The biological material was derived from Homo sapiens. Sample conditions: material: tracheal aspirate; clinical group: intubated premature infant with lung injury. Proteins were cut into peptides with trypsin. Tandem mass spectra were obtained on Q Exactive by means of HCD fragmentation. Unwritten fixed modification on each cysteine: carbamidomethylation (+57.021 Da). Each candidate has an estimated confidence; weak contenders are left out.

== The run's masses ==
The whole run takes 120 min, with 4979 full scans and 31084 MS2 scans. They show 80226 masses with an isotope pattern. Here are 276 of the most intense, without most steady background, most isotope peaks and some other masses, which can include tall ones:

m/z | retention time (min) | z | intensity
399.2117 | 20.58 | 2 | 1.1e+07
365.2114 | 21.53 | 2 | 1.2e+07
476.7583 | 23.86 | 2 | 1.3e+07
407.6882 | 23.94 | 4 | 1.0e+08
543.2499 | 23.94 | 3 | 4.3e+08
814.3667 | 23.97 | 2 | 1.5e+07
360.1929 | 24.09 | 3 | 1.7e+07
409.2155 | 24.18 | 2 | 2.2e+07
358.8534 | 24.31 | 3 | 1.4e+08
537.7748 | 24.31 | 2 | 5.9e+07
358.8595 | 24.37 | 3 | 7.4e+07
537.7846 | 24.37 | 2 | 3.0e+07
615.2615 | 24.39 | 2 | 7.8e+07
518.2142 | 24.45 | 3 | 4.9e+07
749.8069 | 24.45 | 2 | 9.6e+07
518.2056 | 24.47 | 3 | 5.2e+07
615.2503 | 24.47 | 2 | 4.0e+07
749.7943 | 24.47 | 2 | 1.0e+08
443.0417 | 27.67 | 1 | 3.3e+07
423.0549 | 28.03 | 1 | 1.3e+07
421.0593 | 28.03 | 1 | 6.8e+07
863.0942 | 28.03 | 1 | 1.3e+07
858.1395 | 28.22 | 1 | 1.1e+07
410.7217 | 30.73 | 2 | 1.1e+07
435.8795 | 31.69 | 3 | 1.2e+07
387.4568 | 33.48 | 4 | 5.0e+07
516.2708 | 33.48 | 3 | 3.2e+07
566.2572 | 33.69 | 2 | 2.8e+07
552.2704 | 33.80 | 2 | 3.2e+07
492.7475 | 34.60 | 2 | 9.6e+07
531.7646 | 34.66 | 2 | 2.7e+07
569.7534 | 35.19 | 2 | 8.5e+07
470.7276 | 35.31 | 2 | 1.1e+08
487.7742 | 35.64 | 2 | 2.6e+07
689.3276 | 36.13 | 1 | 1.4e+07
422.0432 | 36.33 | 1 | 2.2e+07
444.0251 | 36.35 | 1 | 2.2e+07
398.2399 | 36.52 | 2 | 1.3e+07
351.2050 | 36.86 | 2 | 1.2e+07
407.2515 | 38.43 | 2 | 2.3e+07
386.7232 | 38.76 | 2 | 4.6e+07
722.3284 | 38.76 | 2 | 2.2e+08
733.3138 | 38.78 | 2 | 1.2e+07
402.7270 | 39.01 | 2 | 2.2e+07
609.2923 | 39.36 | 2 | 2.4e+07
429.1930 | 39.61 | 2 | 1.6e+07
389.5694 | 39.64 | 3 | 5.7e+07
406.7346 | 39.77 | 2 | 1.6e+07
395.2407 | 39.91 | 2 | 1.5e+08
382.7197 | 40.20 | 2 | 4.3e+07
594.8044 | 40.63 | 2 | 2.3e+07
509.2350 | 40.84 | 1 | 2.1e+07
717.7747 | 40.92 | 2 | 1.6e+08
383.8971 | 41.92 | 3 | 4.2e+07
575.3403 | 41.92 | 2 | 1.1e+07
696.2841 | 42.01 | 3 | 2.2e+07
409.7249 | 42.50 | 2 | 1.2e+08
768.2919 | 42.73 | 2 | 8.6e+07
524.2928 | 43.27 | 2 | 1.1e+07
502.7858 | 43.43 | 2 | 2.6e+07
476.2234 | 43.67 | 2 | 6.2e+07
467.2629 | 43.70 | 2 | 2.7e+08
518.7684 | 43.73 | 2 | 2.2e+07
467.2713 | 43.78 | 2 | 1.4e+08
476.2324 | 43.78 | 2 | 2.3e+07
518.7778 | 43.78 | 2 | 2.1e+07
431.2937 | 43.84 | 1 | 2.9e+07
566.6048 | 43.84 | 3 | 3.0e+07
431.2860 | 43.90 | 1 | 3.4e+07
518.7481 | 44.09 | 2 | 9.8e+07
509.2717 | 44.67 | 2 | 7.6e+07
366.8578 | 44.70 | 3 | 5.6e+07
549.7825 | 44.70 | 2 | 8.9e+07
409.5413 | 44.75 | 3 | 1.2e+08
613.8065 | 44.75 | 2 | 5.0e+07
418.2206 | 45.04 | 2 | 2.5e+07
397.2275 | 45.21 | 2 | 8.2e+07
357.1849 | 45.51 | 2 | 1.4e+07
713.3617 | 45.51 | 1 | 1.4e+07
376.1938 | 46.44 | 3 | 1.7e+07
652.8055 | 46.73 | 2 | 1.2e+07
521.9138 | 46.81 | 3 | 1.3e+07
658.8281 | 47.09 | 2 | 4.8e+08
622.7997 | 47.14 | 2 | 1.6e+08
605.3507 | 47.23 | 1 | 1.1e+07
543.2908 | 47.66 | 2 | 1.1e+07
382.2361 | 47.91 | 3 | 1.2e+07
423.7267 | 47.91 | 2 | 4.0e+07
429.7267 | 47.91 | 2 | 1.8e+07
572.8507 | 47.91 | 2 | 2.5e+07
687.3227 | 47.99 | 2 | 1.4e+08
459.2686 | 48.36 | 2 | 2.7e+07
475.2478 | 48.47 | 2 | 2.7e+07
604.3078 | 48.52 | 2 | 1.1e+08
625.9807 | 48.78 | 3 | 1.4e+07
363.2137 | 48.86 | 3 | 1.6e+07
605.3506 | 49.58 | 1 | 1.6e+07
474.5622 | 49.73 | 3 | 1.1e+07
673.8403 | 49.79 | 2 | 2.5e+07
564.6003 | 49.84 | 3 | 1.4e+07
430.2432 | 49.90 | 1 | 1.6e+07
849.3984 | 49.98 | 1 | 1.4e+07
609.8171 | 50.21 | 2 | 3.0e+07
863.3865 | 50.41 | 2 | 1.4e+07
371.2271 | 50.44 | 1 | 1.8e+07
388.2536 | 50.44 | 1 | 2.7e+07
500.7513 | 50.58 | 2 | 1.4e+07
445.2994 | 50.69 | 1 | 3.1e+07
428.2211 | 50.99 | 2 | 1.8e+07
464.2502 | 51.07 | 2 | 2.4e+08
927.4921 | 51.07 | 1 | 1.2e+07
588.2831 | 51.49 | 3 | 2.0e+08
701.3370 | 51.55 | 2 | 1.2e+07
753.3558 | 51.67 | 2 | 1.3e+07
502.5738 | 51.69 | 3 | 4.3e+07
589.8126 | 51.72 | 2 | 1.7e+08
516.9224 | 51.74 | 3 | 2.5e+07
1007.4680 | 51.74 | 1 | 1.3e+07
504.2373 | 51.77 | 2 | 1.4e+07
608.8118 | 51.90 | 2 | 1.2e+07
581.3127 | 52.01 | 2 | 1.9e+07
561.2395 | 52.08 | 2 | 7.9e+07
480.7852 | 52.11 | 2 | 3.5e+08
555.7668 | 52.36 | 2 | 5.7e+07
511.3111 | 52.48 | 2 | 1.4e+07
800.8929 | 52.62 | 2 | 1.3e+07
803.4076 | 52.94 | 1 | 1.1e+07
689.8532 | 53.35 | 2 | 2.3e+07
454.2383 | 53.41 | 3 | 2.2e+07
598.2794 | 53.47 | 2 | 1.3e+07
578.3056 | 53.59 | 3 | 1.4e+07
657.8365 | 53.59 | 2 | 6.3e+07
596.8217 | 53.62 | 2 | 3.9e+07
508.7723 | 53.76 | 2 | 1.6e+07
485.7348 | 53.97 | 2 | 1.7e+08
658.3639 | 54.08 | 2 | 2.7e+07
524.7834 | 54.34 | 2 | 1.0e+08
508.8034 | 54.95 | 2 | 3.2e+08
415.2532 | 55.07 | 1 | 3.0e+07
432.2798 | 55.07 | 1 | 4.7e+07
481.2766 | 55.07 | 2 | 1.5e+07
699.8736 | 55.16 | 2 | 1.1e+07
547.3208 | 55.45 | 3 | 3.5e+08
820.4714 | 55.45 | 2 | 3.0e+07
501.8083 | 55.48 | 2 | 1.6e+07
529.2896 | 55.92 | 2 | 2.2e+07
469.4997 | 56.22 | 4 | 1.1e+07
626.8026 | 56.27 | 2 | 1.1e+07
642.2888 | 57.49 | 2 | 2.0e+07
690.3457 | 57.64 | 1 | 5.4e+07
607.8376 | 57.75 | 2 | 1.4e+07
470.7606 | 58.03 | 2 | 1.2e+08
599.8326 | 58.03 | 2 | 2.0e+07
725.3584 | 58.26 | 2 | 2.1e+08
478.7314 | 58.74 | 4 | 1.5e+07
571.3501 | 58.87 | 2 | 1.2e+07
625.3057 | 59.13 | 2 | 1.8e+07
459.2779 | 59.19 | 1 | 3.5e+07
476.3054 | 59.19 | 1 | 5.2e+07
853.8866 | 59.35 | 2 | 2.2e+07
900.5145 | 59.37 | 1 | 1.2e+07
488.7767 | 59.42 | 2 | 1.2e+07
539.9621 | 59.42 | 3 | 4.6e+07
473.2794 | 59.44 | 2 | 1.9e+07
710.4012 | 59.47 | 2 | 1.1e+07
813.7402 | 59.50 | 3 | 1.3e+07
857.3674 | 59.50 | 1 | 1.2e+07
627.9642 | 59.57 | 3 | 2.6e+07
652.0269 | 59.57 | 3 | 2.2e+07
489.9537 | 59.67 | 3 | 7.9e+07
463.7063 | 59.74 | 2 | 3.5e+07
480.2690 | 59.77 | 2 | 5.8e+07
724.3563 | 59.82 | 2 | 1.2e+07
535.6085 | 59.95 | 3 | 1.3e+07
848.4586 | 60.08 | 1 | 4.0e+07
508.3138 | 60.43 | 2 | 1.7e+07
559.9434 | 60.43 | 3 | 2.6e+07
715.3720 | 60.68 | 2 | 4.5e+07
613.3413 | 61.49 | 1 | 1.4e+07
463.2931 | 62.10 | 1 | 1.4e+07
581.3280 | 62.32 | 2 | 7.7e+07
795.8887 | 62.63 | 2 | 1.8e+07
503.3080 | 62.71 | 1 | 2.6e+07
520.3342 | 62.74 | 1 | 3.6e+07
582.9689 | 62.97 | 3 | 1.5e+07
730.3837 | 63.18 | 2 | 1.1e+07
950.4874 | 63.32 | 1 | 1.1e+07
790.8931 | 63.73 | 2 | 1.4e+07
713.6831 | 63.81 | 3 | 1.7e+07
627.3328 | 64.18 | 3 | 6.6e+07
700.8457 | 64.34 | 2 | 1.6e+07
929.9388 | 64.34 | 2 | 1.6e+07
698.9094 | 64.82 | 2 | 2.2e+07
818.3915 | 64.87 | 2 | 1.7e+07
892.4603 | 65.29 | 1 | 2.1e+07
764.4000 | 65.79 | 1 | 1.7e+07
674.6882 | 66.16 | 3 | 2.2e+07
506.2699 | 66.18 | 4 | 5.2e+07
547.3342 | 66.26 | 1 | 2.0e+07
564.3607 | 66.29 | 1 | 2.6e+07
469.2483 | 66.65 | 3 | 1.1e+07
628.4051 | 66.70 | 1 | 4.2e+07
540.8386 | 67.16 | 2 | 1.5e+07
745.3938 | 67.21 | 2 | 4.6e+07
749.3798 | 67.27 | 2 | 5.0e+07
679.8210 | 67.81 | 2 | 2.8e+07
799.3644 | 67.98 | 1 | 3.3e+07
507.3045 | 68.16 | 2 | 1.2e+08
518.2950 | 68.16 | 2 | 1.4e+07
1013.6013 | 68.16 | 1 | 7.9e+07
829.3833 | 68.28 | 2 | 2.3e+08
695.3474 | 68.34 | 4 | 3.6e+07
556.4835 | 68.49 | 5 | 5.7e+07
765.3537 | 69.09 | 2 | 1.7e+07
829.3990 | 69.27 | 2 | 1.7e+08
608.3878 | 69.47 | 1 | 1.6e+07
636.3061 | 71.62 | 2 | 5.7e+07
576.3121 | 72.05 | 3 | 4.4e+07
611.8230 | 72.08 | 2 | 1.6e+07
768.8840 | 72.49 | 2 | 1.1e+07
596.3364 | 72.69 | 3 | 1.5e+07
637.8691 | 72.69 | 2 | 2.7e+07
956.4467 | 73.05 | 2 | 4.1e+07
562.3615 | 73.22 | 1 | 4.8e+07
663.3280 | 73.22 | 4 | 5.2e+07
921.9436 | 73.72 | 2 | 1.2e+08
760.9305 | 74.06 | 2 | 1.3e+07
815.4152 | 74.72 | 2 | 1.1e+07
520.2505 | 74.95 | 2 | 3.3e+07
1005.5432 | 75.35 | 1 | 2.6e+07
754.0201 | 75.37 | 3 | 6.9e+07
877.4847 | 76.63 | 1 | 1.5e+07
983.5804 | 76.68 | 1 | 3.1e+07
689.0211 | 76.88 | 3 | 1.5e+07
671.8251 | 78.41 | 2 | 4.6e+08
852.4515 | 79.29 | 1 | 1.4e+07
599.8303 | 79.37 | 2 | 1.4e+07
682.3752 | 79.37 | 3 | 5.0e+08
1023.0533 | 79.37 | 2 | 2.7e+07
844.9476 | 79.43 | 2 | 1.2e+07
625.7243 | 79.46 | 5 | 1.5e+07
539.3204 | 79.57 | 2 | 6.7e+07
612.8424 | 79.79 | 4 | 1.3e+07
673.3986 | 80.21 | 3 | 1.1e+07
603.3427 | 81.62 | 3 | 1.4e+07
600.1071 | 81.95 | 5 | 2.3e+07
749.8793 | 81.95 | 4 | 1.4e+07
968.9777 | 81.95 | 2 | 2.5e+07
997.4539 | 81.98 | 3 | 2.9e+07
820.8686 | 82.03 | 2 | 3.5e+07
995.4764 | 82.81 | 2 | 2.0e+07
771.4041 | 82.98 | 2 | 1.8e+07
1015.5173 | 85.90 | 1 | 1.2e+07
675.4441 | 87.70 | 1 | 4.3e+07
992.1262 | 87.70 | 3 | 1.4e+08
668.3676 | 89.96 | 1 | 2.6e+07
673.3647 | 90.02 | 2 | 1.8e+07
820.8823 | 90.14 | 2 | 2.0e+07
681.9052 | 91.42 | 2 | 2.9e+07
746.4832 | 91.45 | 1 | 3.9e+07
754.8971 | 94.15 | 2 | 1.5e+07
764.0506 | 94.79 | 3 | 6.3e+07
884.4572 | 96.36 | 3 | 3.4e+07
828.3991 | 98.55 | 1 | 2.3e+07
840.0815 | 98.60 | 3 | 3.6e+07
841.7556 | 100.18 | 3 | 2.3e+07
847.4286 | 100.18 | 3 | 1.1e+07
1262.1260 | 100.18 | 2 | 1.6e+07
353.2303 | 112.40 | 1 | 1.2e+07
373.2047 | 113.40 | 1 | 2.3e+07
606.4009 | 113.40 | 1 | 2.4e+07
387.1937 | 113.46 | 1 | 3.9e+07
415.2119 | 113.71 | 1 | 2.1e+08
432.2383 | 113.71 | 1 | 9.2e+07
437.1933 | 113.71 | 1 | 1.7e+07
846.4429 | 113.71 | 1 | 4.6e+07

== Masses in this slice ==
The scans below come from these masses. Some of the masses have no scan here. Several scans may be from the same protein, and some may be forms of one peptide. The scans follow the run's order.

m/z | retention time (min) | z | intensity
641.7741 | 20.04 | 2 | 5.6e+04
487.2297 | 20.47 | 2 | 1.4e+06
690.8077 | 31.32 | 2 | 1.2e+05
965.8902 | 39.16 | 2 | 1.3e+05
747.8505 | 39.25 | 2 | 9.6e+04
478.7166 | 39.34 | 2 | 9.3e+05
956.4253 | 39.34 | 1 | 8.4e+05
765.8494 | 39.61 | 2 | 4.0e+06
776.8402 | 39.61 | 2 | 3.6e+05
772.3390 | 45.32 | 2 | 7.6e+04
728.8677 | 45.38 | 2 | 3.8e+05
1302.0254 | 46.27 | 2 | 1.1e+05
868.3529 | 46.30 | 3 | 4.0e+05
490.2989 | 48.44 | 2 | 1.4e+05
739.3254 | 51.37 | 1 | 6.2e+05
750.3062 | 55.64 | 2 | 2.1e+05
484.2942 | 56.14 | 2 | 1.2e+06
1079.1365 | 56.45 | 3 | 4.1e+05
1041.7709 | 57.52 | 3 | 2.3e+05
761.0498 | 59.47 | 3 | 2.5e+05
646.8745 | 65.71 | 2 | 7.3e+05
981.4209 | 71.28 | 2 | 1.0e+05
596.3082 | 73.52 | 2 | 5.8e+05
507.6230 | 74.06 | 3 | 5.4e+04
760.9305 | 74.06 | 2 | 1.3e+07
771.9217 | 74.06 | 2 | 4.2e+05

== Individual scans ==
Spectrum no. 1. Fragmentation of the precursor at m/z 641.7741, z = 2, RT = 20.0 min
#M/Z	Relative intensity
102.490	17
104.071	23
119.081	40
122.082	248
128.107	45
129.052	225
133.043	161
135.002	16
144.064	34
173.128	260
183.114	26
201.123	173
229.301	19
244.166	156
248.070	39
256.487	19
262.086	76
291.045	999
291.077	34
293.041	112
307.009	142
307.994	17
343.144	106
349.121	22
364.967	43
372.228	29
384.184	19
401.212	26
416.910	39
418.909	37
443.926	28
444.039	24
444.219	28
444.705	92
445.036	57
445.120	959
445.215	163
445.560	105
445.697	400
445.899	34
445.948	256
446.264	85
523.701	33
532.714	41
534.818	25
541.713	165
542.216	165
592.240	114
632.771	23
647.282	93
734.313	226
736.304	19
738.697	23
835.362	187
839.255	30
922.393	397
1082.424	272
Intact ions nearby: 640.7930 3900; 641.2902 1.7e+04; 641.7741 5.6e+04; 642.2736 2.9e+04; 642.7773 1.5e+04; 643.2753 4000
Ranking:
  VTCSTSCDQPK (0.99)
Annotation:
244.166	y2 +PK
372.228	y3 +Q
647.282	y5 +CD
734.313	y6 +S
835.362	y7 +T
922.393	y8 +S
1082.424	y9 +C
541.713	y9^2
592.240	y10^2 +T
201.123	b2 +VT
532.714	y9-H2O^2
183.114	b2-H2O
343.144	b3-H2O
173.128	a2
632.771	parent-H2O^2
133.043	immonium C(cam)
542.216	y9^2 13C

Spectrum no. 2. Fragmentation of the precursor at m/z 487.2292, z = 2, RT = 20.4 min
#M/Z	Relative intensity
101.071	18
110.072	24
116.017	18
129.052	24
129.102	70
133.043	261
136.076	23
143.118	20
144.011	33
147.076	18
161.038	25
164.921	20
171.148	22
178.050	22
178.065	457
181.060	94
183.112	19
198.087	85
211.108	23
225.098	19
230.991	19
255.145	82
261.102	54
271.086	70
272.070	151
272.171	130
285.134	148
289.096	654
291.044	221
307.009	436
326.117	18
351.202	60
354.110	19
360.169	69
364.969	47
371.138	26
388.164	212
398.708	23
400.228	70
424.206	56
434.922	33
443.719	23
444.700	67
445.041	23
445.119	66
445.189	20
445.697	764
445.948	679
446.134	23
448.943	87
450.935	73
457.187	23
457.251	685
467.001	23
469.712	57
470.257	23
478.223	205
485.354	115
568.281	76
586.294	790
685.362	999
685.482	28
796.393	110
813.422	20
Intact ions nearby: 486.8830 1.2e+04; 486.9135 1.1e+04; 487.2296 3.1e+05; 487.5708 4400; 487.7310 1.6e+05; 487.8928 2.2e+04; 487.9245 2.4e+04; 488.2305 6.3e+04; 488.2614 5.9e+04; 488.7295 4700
Ranking:
  CQVEGGAPR (0.99)
Annotation:
272.171	y2 +PR
400.228	y4 +GA
457.251	y5 +G
586.294	y6 +E
685.362	y7 +V
813.422	y8 +Q
289.096	b2 +CQ
388.164	b3 +V
255.145	y2-NH3
568.281	y6-H2O
285.134	y6-NH3^2
796.393	y8-NH3
271.086	b2-H2O
272.070	b2-NH3
371.138	b3-NH3
133.043	a1
261.102	a2
360.169	a3
478.223	parent-H2O^2
101.071	immonium Q

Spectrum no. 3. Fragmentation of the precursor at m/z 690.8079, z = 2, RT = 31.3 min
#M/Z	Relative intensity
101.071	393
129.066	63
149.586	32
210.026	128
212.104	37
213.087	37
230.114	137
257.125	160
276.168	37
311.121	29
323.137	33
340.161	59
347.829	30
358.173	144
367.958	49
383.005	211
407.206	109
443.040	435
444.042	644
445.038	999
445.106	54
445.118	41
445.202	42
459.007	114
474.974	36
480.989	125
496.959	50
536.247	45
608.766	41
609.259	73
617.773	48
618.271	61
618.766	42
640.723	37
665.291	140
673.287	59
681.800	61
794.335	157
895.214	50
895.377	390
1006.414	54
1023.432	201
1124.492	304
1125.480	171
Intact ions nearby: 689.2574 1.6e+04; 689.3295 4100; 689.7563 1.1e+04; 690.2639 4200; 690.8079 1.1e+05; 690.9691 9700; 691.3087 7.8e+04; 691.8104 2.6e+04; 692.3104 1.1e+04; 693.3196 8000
Ranking:
  GAQTQTEEEMTR (0.99)
Annotation:
276.168	y2 +TR
407.206	y3 +M
536.247	y4 +E
665.291	y5 +E
794.335	y6 +E
895.377	y7 +T
1023.432	y8 +Q
1124.492	y9 +T
129.066	b2 +GA
257.125	b3 +Q
358.173	b4 +T
1006.414	y8-NH3
617.773	y10-H2O^2
618.271	y10-NH3^2
340.161	b4-H2O
101.071	a2
681.800	parent-H2O^2

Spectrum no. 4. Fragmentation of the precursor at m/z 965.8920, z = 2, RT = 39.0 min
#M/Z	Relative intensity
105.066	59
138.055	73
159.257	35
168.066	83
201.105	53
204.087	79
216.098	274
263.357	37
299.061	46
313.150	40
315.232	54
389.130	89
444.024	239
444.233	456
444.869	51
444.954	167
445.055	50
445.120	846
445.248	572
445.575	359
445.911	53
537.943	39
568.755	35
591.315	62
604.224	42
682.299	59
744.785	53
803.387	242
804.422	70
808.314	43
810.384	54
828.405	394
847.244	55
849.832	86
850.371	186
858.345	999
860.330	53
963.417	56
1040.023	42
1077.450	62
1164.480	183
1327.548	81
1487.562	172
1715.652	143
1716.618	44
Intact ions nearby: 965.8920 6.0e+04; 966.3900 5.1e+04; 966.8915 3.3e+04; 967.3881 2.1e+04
Ranking:
  SQPMCYSNCPDGQSTAK (0.99)
Annotation:
591.315	y6
803.387	y8 +PD
963.417	y9 +C
1077.450	y10 +N
1164.480	y11 +S
1327.548	y12 +Y
1487.562	y13 +C
1715.652	y15 +PM
858.345	y15^2
216.098	b2 +SQ
313.150	b3 +P
604.224	b5 +MC
849.832	y15-NH3^2
389.130	int. PMC

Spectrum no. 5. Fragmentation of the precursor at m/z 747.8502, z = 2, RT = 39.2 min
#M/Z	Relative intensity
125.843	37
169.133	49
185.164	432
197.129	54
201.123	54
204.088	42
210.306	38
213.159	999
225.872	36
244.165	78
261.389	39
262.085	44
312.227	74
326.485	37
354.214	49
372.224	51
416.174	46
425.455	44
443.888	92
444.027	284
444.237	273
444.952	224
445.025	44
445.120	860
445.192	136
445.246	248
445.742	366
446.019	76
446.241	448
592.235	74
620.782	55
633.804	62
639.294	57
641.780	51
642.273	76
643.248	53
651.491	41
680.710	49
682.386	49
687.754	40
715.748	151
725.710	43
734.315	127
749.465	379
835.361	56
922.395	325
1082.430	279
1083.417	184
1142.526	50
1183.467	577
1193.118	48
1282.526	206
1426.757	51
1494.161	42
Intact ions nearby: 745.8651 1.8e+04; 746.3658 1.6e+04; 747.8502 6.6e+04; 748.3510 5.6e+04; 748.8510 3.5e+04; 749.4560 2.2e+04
Relative to scan 1, the neutral mass is about 212.15 Da heavier. Recurring here: scan 1's y2, y3, y6, y7, y8, y9 and y10^2.
Ranking:
  VLVTCSTSCDQPK (0.99)
Annotation:
244.165	y2 +PK
372.224	y3 +Q
734.315	y6 +SCD
835.361	y7 +T
922.395	y8 +S
1082.430	y9 +C
1183.467	y10 +T
592.235	y10^2
1282.526	y11 +V
641.780	y11^2
213.159	b2 +VL
312.227	b3 +V
354.214	y3-H2O
185.164	a2

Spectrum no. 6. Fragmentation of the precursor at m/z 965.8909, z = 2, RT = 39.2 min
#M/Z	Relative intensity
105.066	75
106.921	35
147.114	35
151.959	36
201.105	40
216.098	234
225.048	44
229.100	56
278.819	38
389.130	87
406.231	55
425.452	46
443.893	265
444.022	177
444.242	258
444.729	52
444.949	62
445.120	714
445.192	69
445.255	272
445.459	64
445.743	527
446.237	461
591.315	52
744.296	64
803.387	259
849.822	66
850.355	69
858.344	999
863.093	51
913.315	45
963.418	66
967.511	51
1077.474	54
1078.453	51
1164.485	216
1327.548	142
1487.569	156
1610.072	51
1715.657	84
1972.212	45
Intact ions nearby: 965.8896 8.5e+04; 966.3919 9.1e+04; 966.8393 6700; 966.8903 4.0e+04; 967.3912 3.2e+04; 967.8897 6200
Same precursor as scan 4 and at about the same time. Recurring here: that scan's y8, y9, y10, y11, y12, y13, y15 and y15^2.
Ranking:
  SQPMCYSNCPDGQSTAK (0.99)
Annotation:
147.114	y1 +K
406.231	y4 +STA
591.315	y6 +GQ
803.387	y8 +PD
963.418	y9 +C
1077.474	y10 +N
1164.485	y11 +S
1327.548	y12 +Y
1487.569	y13 +C
744.296	y13^2
1715.657	y15 +PM
858.344	y15^2
216.098	b2 +SQ
849.822	y15-NH3^2
389.130	int. PMC

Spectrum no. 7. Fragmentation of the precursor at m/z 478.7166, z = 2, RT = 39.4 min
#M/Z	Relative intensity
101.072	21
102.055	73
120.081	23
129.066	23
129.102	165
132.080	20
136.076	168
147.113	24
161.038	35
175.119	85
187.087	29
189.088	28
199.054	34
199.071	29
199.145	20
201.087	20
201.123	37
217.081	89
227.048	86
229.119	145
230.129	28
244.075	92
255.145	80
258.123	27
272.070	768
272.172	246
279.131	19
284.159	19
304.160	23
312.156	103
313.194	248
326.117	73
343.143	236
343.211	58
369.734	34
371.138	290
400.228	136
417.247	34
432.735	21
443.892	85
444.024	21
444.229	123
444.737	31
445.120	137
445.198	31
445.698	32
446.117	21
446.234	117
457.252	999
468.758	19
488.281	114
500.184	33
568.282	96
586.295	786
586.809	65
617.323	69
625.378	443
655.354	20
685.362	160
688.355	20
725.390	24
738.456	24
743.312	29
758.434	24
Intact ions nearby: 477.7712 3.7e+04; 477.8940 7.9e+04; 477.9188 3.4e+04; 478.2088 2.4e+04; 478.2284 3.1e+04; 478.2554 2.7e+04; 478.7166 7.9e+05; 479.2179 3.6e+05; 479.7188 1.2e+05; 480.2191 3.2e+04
Against scan 2, this peptide measures about 17.03 Da lighter. Shared peaks include that scan's y2, y4, y5, y6 and y7. Shifted by that mass: that scan's b2 to 272.070, b3 to 371.138.
Ranking:
  CQ(-nh3)VEGGAPR (0.90)
Annotation:
175.119	y1 +R
272.172	y2 +P
343.211	y3 +A
400.228	y4 +G
457.252	y5 +G
586.295	y6 +E
685.362	y7 +V
272.070	b2 +CQ(-nh3)
371.138	b3 +V
500.184	b4 +E
255.145	y2-NH3
568.282	y6-H2O
244.075	a2
343.143	a3
101.072	int. GA-CO
129.066	int. GA
201.123	int. VE-CO
229.119	int. VE
102.055	immonium E

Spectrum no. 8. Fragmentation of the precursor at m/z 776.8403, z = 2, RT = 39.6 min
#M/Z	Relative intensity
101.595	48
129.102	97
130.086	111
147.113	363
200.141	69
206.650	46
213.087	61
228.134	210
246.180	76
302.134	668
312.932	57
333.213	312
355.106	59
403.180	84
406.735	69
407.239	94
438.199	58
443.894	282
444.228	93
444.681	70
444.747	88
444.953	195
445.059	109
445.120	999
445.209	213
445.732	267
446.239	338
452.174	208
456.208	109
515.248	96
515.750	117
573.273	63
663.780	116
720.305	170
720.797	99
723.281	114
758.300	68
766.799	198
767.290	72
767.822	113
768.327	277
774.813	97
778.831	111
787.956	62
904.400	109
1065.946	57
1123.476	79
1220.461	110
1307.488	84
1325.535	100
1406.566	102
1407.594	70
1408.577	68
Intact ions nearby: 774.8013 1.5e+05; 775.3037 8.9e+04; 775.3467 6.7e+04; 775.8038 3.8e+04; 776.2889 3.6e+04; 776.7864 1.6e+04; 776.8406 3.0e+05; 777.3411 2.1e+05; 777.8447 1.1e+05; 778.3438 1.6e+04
Ranking:
  INSDGSSTSYADSVK + a sodium ion in place of a proton (+21.982 Da) (site open) (0.40)
  anything else (0.60)
Annotation:
147.113	y1 +K
246.180	y2 +V
333.213	y3 +S
1325.535	y13
720.305	y14^2 +N
228.134	b2 +IN
452.174	b4 +SD(na)
1220.461	b12
1307.488	b13 +S
1406.566	b14 +V
129.102	y1-H2O
130.086	y1-NH3
767.290	b8-NH3
200.141	a2
767.822	parent-H2O^2
768.327	parent-NH3^2
302.134	int. DSV

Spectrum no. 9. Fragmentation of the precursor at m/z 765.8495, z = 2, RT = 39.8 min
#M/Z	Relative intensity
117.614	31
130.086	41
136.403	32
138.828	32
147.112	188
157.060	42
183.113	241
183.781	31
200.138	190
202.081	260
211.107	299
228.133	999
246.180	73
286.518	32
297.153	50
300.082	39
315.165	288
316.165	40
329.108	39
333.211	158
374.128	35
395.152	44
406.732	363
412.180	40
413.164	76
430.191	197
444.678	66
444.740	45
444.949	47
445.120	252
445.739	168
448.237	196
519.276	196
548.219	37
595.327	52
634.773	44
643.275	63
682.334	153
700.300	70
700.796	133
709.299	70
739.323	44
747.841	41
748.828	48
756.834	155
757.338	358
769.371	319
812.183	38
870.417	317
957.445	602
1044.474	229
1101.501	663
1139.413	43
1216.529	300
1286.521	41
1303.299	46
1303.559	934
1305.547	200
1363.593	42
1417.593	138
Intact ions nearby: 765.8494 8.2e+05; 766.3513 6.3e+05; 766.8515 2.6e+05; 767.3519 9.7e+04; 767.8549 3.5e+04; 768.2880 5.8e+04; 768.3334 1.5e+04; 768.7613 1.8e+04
Ranking:
  INSDGSSTSYADSVK (0.99)
Annotation:
147.112	y1 +K
246.180	y2 +V
333.211	y3 +S
448.237	y4 +D
519.276	y5 +A
682.334	y6 +Y
769.371	y7 +S
870.417	y8 +T
957.445	y9 +S
1044.474	y10 +S
1101.501	y11 +G
1216.529	y12 +D
1303.559	y13 +S
1417.593	y14 +N
709.299	y14^2
228.133	b2 +IN
315.165	b3 +S
430.191	b4 +D
130.086	y1-NH3
1286.521	y13-NH3
700.300	y14-H2O^2
700.796	y14-NH3^2
211.107	b2-NH3
297.153	b3-H2O
412.180	b4-H2O
413.164	b4-NH3
200.138	a2
756.834	parent-H2O^2
757.338	parent-NH3^2
202.081	int. NS
374.128	int. NSDG

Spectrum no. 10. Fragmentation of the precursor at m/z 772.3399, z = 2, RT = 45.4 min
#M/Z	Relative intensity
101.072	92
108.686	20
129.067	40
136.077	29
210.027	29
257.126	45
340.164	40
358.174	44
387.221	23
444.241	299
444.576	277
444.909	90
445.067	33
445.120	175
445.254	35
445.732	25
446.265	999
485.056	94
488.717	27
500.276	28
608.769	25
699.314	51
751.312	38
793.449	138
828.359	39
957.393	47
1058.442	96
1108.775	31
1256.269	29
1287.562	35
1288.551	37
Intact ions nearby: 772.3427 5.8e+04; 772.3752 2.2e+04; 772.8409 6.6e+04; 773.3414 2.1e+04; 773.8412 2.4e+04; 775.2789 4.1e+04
Against scan 3, the neutral mass is about 163.06 Da heavier. Recurring here: that scan's b2, b3 and b4. Moved by the same mass: that scan's y4 to 699.314 (y5 here), y5 to 828.359 (y6 here), y6 to 957.393 (y7 here), y7 to 1058.442 (y8 here), y9 to 1287.562 (y10 here).
Ranking:
  GAQTQTEEEMTRY (0.99)
Annotation:
699.314	y5
828.359	y6 +E
957.393	y7 +E
1058.442	y8 +T
1287.562	y10 +TQ
129.067	b2 +GA
257.126	b3 +Q
358.174	b4 +T
340.164	b4-H2O
101.072	a2
136.077	immonium Y

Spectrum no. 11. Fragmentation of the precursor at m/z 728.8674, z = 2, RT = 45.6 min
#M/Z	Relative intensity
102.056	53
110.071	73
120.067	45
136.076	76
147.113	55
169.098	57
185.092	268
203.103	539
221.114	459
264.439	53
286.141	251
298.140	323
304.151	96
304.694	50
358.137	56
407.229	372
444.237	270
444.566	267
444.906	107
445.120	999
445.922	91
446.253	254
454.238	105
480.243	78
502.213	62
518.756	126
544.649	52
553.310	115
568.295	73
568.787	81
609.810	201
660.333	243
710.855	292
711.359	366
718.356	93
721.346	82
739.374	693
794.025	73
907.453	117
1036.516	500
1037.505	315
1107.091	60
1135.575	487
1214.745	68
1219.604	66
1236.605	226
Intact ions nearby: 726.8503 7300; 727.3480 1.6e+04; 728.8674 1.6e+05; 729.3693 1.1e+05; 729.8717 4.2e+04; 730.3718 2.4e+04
Ranking:
  REPAVGEPAEVTTT (0.99)
Annotation:
120.067	y1 +T
221.114	y2 +T
718.356	y7
454.238	b4
553.310	b5 +V
739.374	b7 +GE
907.453	b9 +PA
1036.516	b10 +E
518.756	b10^2
1135.575	b11 +V
568.295	b11^2
1236.605	b12 +T
102.056	y1-H2O
203.103	y2-H2O
304.151	y3-H2O
1219.604	b12-NH3
609.810	b12-H2O^2
660.333	b13-H2O^2
169.098	int. PA
286.141	int. VGE
298.140	int. EPA

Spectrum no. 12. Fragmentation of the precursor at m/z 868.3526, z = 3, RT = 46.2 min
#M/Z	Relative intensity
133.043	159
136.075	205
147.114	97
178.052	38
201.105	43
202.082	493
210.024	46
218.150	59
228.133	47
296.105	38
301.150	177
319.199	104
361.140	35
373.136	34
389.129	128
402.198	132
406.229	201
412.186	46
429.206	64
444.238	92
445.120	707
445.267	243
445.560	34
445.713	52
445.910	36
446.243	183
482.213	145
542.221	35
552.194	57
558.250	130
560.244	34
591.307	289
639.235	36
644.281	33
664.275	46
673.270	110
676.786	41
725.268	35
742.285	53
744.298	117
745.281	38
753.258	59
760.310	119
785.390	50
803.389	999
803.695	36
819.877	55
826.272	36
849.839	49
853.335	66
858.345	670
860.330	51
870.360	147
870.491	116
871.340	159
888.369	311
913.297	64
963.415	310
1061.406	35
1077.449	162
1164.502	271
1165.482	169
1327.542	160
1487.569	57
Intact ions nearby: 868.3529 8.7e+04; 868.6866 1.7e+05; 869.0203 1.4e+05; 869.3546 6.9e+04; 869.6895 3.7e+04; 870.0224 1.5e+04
Compared with scan 4, the neutral mass is about 672.27 Da heavier. Shared peaks include that scan's y6, y8, y9, y10, y11, y12, y13 and y15^2. Moved by the same mass: that scan's b2 to 888.369 (b8 here).
Ranking:
  SNVQEDSQPMCYSNCPDGQSTAK (0.99)
Annotation:
147.114	y1 +K
218.150	y2 +A
319.199	y3 +T
406.229	y4 +S
591.307	y6 +GQ
803.389	y8 +PD
402.198	y8^2
963.415	y9 +C
482.213	y9^2
1077.449	y10 +N
1164.502	y11 +S
1327.542	y12 +Y
664.275	y12^2
1487.569	y13 +C
744.298	y13^2
858.345	y15^2 +PM
202.082	b2 +SN
301.150	b3 +V
429.206	b4 +Q
558.250	b5 +E
673.270	b6 +D
760.310	b7 +S
888.369	b8 +Q
785.390	y8-H2O
849.839	y15-NH3^2
412.186	b4-NH3
870.360	b8-H2O
871.340	b8-NH3
228.133	int. VQ
373.136	int. QED
389.129	int. PMC
552.194	int. PMCY
133.043	immonium C(cam)
136.075	immonium Y

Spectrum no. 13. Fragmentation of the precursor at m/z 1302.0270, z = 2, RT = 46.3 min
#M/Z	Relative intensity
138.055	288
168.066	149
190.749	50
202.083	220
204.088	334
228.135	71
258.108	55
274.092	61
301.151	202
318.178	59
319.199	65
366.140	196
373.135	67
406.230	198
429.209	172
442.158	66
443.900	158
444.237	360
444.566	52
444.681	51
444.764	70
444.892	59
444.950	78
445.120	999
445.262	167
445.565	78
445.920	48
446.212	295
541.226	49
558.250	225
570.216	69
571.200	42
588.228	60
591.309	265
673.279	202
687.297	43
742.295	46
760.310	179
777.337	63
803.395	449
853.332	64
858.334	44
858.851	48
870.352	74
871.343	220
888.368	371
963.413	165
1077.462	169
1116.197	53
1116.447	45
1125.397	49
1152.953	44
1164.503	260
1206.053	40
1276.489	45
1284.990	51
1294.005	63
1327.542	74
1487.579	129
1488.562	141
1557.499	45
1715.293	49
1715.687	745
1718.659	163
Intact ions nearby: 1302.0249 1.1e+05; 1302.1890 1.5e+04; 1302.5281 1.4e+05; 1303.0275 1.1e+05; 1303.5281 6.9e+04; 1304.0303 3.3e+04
Same neutral mass as scan 12, at another charge and at about the same time. The peaks in common include that scan's y6, y8, y9, y10, y11, y12, y13 and y15^2.
Ranking:
  SNVQEDSQPMCYSNCPDGQSTAK (0.99)
Annotation:
319.199	y3 +TAK
406.230	y4 +S
591.309	y6 +GQ
803.395	y8 +PD
963.413	y9 +C
1077.462	y10 +N
1164.503	y11 +S
1327.542	y12 +Y
1487.579	y13 +C
1715.687	y15 +PM
858.334	y15^2
202.083	b2 +SN
301.151	b3 +V
429.209	b4 +Q
558.250	b5 +E
673.279	b6 +D
760.310	b7 +S
888.368	b8 +Q
1116.447	b10 +PM
1276.489	b11 +C
541.226	b5-NH3
742.295	b7-H2O
870.352	b8-H2O
871.343	b8-NH3
228.135	int. VQ
258.108	int. QE
373.135	int. QED

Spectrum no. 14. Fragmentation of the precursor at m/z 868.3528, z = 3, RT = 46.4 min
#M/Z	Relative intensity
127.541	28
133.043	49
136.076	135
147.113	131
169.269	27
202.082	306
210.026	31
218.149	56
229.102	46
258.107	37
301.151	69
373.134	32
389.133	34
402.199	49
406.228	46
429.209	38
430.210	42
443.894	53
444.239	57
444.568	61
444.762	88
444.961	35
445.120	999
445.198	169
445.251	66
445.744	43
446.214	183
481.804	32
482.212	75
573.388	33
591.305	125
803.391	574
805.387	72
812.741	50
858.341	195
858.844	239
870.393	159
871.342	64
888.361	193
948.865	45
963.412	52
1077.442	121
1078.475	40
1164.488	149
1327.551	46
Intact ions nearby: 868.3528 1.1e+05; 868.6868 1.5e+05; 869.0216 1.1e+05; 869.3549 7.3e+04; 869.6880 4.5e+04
The same precursor as scan 12 and at about the same time. The peaks in common include scan 12's y8, y8^2, y9, y9^2, y10, y11, y12 and y15^2.
Ranking:
  SNVQEDSQPMCYSNCPDGQSTAK (0.99)
Annotation:
147.113	y1 +K
218.149	y2 +A
406.228	y4 +ST
591.305	y6 +GQ
803.391	y8 +PD
402.199	y8^2
963.412	y9 +C
482.212	y9^2
1077.442	y10 +N
1164.488	y11 +S
1327.551	y12 +Y
858.341	y15^2 +PMC
202.082	b2 +SN
301.151	b3 +V
429.209	b4 +Q
888.361	b8
871.342	b8-NH3
229.102	int. PM
258.107	int. QE
373.134	int. QED
133.043	immonium C(cam)
136.076	immonium Y
858.844	y15^2 13C

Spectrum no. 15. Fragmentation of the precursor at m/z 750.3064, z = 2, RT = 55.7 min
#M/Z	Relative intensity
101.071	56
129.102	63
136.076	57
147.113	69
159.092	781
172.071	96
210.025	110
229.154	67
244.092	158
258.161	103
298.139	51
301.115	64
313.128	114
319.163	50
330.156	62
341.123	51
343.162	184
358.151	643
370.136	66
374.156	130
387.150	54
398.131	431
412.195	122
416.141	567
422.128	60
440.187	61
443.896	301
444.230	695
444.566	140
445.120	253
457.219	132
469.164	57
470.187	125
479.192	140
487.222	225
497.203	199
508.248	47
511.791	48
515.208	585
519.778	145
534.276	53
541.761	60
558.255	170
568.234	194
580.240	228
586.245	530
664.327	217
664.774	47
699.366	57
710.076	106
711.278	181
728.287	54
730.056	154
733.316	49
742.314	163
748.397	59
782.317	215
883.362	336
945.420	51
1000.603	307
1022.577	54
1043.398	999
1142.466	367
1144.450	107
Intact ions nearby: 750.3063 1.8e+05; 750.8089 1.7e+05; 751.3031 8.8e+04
Ranking:
  GNWVCTAMTCDGK (0.99)
Annotation:
147.113	y1 +K
319.163	y3 +DG
479.192	y4 +C
580.240	y5 +T
711.278	y6 +M
782.317	y7 +A
883.362	y8 +T
1043.398	y9 +C
1142.466	y10 +V
664.774	y11^2 +W
172.071	b2 +GN
358.151	b3 +W
457.219	b4 +V
129.102	y1-H2O
341.123	b3-NH3
440.187	b4-NH3
330.156	a3
159.092	immonium W

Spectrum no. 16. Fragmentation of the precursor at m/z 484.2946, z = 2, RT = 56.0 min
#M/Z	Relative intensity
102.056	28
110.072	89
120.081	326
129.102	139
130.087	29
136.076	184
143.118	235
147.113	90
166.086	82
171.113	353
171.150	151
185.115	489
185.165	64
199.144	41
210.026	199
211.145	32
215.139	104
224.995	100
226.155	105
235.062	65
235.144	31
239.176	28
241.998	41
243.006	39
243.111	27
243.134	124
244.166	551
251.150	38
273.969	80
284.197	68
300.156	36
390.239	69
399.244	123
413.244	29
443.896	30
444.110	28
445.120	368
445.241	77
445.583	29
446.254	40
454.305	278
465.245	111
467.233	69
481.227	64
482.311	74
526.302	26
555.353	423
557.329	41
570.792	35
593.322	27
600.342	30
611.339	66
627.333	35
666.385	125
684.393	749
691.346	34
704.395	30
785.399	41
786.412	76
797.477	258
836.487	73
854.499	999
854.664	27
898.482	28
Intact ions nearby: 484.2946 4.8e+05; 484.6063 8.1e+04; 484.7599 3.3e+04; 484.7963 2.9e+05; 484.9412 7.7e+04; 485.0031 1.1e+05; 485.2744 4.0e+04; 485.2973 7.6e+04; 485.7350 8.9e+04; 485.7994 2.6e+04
Ranking:
  LGIETPLPK (0.99)
Annotation:
147.113	y1 +K
244.166	y2 +P
454.305	y4 +PL
555.353	y5 +T
684.393	y6 +E
797.477	y7 +I
399.244	y7^2
854.499	y8 +G
171.113	b2 +LG
284.197	b3 +I
413.244	b4 +E
611.339	b6 +TP
129.102	y1-H2O
130.087	y1-NH3
226.155	y2-H2O
666.385	y6-H2O
390.239	y7-H2O^2
836.487	y8-H2O
143.118	a2
211.145	int. PL
215.139	int. IE-CO
243.134	int. IE
300.156	int. GIE
102.056	immonium E

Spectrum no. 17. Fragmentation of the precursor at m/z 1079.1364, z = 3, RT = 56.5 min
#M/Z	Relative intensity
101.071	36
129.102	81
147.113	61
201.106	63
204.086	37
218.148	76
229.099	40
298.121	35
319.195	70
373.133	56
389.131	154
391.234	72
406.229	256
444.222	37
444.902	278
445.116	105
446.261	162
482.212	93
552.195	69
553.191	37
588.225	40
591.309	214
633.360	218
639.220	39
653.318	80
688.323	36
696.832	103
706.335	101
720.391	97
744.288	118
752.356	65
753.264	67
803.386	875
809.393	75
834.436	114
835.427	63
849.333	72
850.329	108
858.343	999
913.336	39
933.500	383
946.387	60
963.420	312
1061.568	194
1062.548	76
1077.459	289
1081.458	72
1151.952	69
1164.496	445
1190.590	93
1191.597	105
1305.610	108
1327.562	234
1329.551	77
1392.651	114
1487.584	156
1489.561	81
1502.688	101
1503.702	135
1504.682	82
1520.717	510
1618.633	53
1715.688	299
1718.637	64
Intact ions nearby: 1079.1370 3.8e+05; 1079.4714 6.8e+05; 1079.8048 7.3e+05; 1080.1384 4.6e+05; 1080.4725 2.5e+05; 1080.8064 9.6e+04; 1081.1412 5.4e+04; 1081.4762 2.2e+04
Against scan 13, this peptide measures about 632.35 Da heavier. Recurring here: scan 13's y8, y9, y10, y11, y12, y13, y15 and y15^2. Moved by the same mass: that scan's b2 to 834.436 (b7 here), b3 to 933.500 (b8 here), b4 to 1061.568 (b9 here), b5 to 1190.590 (b10 here), b6 to 1305.610 (b11 here).
Ranking:
  KVYELSNVQEDSQPMCYSNCPDGQSTAK (0.99)
Annotation:
147.113	y1 +K
218.148	y2 +A
319.195	y3 +T
406.229	y4 +S
591.309	y6 +GQ
706.335	y7 +D
803.386	y8 +P
963.420	y9 +C
482.212	y9^2
1077.459	y10 +N
1164.496	y11 +S
1327.562	y12 +Y
1487.584	y13 +C
744.288	y13^2
1618.633	y14 +M
1715.688	y15 +P
858.343	y15^2
1151.952	y20^2
391.234	b3 +KVY
633.360	b5 +EL
720.391	b6 +S
834.436	b7 +N
933.500	b8 +V
1061.568	b9 +Q
1190.590	b10 +E
1305.610	b11 +D
653.318	b11^2
1392.651	b12 +S
696.832	b12^2
1520.717	b13 +Q
809.393	b14^2 +P
129.102	y1-H2O
688.323	y7-H2O
946.387	y9-NH3
849.333	y15-H2O^2
1502.688	b13-H2O
1503.702	b13-NH3
752.356	b13-NH3^2
201.106	int. PM-CO
229.099	int. PM
373.133	int. QED
389.131	int. PMC
552.195	int. PMCY
753.264	int. PMCYSN
101.071	immonium Q
1191.597	b10 13C

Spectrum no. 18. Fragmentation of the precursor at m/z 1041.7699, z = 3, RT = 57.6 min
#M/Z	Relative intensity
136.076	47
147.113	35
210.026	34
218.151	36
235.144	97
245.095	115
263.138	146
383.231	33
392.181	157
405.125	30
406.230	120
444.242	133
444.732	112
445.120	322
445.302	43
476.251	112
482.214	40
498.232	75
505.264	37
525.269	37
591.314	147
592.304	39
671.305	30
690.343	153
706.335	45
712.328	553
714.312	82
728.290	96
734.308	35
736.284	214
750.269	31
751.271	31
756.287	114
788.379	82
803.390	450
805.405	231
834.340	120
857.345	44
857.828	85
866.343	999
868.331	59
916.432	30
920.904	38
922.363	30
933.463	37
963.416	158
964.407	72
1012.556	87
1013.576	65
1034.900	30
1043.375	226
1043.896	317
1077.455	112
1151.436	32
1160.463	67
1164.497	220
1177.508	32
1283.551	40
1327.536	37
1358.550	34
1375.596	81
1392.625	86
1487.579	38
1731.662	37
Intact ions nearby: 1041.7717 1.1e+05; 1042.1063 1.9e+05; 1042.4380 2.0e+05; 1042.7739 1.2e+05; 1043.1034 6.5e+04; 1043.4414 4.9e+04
Against scan 17, the neutral mass is about 112.10 Da lighter. Recurring here: scan 17's y6, y8, y9, y9^2, y10, y11, y12 and y13.
Ranking:
  VYELSNVQEDSQPM(ox)CYSNCPDGQSTAK (0.99)
Annotation:
147.113	y1 +K
218.151	y2 +A
406.230	y4 +ST
591.314	y6 +GQ
803.390	y8 +PD
963.416	y9 +C
482.214	y9^2
1077.455	y10 +N
1164.497	y11 +S
1327.536	y12 +Y
1487.579	y13 +C
1731.662	y15 +PM(ox)
866.343	y15^2
263.138	b2 +VY
392.181	b3 +E
505.264	b4 +L
592.304	b5 +S
706.335	b6 +N
805.405	b7 +V
933.463	b8 +Q
1392.625	b12
834.340	y15-CH4SO^2
857.345	y15-H2O^2
857.828	y15-NH3^2
1151.436	y20-NH3^2
788.379	b7-NH3
916.432	b8-NH3
1375.596	b12-NH3
235.144	a2
245.095	int. PM(ox)
405.125	int. PM(ox)C
136.076	immonium Y

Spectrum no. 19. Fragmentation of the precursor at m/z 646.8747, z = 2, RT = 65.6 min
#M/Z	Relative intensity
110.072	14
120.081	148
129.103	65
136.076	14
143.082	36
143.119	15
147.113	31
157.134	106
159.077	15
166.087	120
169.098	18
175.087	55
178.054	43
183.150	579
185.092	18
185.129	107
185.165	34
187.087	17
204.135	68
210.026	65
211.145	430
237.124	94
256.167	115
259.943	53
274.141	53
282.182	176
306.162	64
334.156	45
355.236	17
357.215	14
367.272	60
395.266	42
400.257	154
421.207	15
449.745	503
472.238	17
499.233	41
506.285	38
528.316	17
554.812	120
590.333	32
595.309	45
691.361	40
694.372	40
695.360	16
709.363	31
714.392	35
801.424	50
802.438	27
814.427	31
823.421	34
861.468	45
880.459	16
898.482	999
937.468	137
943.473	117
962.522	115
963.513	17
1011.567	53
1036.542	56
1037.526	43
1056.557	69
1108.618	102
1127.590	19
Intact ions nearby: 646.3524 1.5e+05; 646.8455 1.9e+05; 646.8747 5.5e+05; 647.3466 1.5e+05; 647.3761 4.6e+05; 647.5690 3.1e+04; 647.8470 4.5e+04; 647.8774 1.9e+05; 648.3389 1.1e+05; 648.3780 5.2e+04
Ranking:
  LAPLPSWQPVGK (0.99)
Annotation:
147.113	y1 +K
204.135	y2 +G
400.257	y4 +PV
528.316	y5 +Q
714.392	y6 +W
801.424	y7 +S
898.482	y8 +P
449.745	y8^2
1011.567	y9 +L
506.285	y9^2
1108.618	y10 +P
554.812	y10^2
590.333	y11^2 +A
185.129	b2 +LA
282.182	b3 +P
395.266	b4 +L
129.103	y1-H2O
157.134	a2
367.272	a4
169.098	int. AP
183.150	int. PL-CO
185.092	int. PS
211.145	int. PL
499.233	int. PSWQ

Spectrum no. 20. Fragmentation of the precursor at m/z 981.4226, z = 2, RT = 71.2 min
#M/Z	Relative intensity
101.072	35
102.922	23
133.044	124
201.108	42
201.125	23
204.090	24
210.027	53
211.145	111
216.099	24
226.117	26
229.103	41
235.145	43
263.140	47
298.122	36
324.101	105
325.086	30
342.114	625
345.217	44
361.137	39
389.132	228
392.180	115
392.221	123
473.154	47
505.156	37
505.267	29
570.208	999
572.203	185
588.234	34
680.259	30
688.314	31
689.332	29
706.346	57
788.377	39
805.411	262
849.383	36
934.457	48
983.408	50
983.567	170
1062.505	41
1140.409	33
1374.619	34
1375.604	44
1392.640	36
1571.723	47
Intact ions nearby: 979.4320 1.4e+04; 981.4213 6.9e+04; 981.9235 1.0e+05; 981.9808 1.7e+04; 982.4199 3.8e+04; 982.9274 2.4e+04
Relative to scan 18, this peptide measures about 1161.46 Da lighter. Shared peaks include scan 18's b2, b3, b4, b6, b7 and b12. Shifted by that mass: scan 18's y15 to 570.208 (y4 here).
Ranking:
  VYELSNVQEDSQPMCY (0.99)
Annotation:
342.114	y2 +CY
473.154	y3 +M
570.208	y4 +P
263.140	b2 +VY
392.180	b3 +E
505.267	b4 +L
706.346	b6 +SN
805.411	b7 +V
1062.505	b9 +QE
1392.640	b12 +DSQ
324.101	y2-H2O
1140.409	y9-NH3
788.377	b7-NH3
1374.619	b12-H2O
1375.604	b12-NH3
235.145	a2
201.108	int. PM-CO
201.125	int. LS
216.099	int. SQ
226.117	int. QP
229.103	int. PM
389.132	int. PMC
101.072	immonium Q
133.044	immonium C(cam)

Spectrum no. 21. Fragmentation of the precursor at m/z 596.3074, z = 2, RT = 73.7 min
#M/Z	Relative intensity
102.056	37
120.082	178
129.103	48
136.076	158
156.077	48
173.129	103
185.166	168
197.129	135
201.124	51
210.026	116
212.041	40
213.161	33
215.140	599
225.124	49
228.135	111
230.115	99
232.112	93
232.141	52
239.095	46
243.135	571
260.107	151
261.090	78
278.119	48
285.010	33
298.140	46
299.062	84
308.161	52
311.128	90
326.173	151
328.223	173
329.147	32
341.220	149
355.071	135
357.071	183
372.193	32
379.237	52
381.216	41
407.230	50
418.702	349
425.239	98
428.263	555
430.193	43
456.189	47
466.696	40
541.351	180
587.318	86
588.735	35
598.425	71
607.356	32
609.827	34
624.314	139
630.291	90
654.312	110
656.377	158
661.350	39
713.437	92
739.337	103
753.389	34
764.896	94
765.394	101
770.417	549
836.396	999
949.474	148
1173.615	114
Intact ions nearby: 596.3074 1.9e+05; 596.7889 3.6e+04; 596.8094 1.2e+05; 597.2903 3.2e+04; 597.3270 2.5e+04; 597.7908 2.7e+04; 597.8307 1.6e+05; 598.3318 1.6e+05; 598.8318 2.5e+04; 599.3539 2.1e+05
Ranking:
  EIIPDGWFSK (0.99)
Annotation:
381.216	y3 +FSK
624.314	y5 +GW
739.337	y6 +D
836.396	y7 +P
418.702	y7^2
949.474	y8 +I
243.135	b2 +EI
129.103	y1-H2O
225.124	b2-H2O
102.056	a1
215.140	a2
328.223	a3
326.173	int. IPD
456.189	int. PDGW
120.082	immonium F

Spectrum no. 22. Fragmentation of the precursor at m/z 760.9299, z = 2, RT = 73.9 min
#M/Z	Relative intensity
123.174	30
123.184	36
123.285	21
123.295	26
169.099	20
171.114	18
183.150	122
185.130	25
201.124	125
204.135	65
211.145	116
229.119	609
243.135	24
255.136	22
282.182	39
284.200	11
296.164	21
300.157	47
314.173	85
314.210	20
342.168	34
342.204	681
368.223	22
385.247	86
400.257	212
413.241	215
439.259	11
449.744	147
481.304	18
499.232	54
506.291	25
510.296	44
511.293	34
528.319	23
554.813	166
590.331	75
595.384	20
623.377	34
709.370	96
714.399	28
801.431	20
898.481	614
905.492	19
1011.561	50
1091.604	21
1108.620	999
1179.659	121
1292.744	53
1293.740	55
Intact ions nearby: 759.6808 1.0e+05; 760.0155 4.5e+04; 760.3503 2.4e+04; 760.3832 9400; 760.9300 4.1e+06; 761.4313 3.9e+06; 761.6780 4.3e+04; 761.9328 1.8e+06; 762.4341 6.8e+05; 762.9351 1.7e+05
Relative to scan 19, the neutral mass is about 228.11 Da heavier. The peaks in common include scan 19's y7, y8, y8^2, y9, y9^2, y10, y10^2 and y11^2. Shifted by that mass: that scan's b2 to 413.241 (b4 here), b3 to 510.296 (b5 here), b4 to 623.377 (b6 here).
Ranking:
  VELAPLPSWQPVGK (0.99)
Annotation:
204.135	y2 +GK
400.257	y4 +PV
528.319	y5 +Q
714.399	y6 +W
801.431	y7 +S
898.481	y8 +P
449.744	y8^2
1011.561	y9 +L
506.291	y9^2
1108.620	y10 +P
554.813	y10^2
1179.659	y11 +A
590.331	y11^2
1292.744	y12 +L
229.119	b2 +VE
342.204	b3 +L
413.241	b4 +A
510.296	b5 +P
623.377	b6 +L
511.293	y5-NH3
1091.604	y10-NH3
201.124	a2
314.210	a3
385.247	a4
595.384	a6
169.099	int. AP
183.150	int. PL-CO
185.130	int. LA
211.145	int. PL
243.135	int. EL
282.182	int. LAP
296.164	int. ELA-H2O
314.173	int. ELA
499.232	int. PSWQ
709.370	int. PLPSWQ
1293.740	y12 13C

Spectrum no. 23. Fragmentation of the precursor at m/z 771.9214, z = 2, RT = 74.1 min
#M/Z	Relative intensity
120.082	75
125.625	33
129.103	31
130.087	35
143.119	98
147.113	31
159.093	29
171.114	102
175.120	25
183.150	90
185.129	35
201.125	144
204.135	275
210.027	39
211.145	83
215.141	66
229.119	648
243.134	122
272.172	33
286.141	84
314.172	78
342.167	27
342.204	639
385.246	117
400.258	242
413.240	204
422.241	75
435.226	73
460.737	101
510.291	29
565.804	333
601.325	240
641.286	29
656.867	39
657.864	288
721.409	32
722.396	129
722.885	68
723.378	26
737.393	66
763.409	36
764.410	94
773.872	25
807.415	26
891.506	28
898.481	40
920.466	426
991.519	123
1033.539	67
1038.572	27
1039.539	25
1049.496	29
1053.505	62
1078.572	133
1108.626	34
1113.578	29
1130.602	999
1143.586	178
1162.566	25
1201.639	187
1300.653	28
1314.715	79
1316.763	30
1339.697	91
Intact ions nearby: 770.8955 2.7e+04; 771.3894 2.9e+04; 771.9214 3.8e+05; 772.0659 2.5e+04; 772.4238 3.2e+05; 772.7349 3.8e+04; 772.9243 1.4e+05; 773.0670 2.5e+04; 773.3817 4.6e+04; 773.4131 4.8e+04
Ranking: no confident match

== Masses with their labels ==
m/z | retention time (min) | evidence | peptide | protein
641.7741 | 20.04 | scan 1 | VTCSTSCDQPK | ICAM1
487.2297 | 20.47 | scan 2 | CQVEGGAPR | ICAM1
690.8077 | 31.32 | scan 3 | GAQTQTEEEMTR | FSTL1
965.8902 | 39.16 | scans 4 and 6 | SQPMCYSNCPDGQSTAK | ICAM1
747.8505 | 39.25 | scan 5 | VLVTCSTSCDQPK | ICAM1
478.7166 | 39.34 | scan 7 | CQ(-nh3)VEGGAPR | ICAM1
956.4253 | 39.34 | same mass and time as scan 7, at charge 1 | CQ(-nh3)VEGGAPR | ICAM1
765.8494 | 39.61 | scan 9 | INSDGSSTSYADSVK | IGHV3-74
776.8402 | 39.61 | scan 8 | INSDGSSTSYADSVK with a sodium ion in place of a proton (+21.982 Da); the site is not settled (only a guess) | IGHV3-74, if the peptide is right
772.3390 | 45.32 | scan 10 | GAQTQTEEEMTRY | FSTL1
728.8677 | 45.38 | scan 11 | REPAVGEPAEVTTT | ICAM1
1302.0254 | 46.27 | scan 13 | SNVQEDSQPMCYSNCPDGQSTAK | ICAM1
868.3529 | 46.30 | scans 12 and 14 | SNVQEDSQPMCYSNCPDGQSTAK | ICAM1
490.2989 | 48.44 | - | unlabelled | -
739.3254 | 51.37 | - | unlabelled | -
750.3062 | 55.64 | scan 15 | GNWVCTAMTCDGK | FSTL1
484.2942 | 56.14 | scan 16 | LGIETPLPK | ICAM1
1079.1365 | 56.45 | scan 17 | KVYELSNVQEDSQPMCYSNCPDGQSTAK | ICAM1
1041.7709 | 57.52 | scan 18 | VYELSNVQEDSQPM(ox)CYSNCPDGQSTAK | ICAM1
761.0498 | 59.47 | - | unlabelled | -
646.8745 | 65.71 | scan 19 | LAPLPSWQPVGK | ICAM1
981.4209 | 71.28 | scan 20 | VYELSNVQEDSQPMCY | ICAM1
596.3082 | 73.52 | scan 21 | EIIPDGWFSK | FSTL1
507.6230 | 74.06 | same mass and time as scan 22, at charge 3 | VELAPLPSWQPVGK | ICAM1
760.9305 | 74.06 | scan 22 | VELAPLPSWQPVGK | ICAM1
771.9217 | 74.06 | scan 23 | unlabelled | -

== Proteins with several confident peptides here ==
- Scans 1, 2, 4, 5, 6, 7, 11, 12, 13, 14, 16, 17, 18, 19, 20 and 22: 12 peptides of Intercellular adhesion molecule 1 (ICAM1, P05362). These scans cover residues 44-56, 58-66, 77-104, 116-129, 135-143 and 159-172 of its 532 residues.
- Scans 3, 10, 15 and 21: 4 peptides of Follistatin-related protein 1 (FSTL1, Q12841). These scans cover residues 132-141, 258-270 and 274-286 of its 308 residues.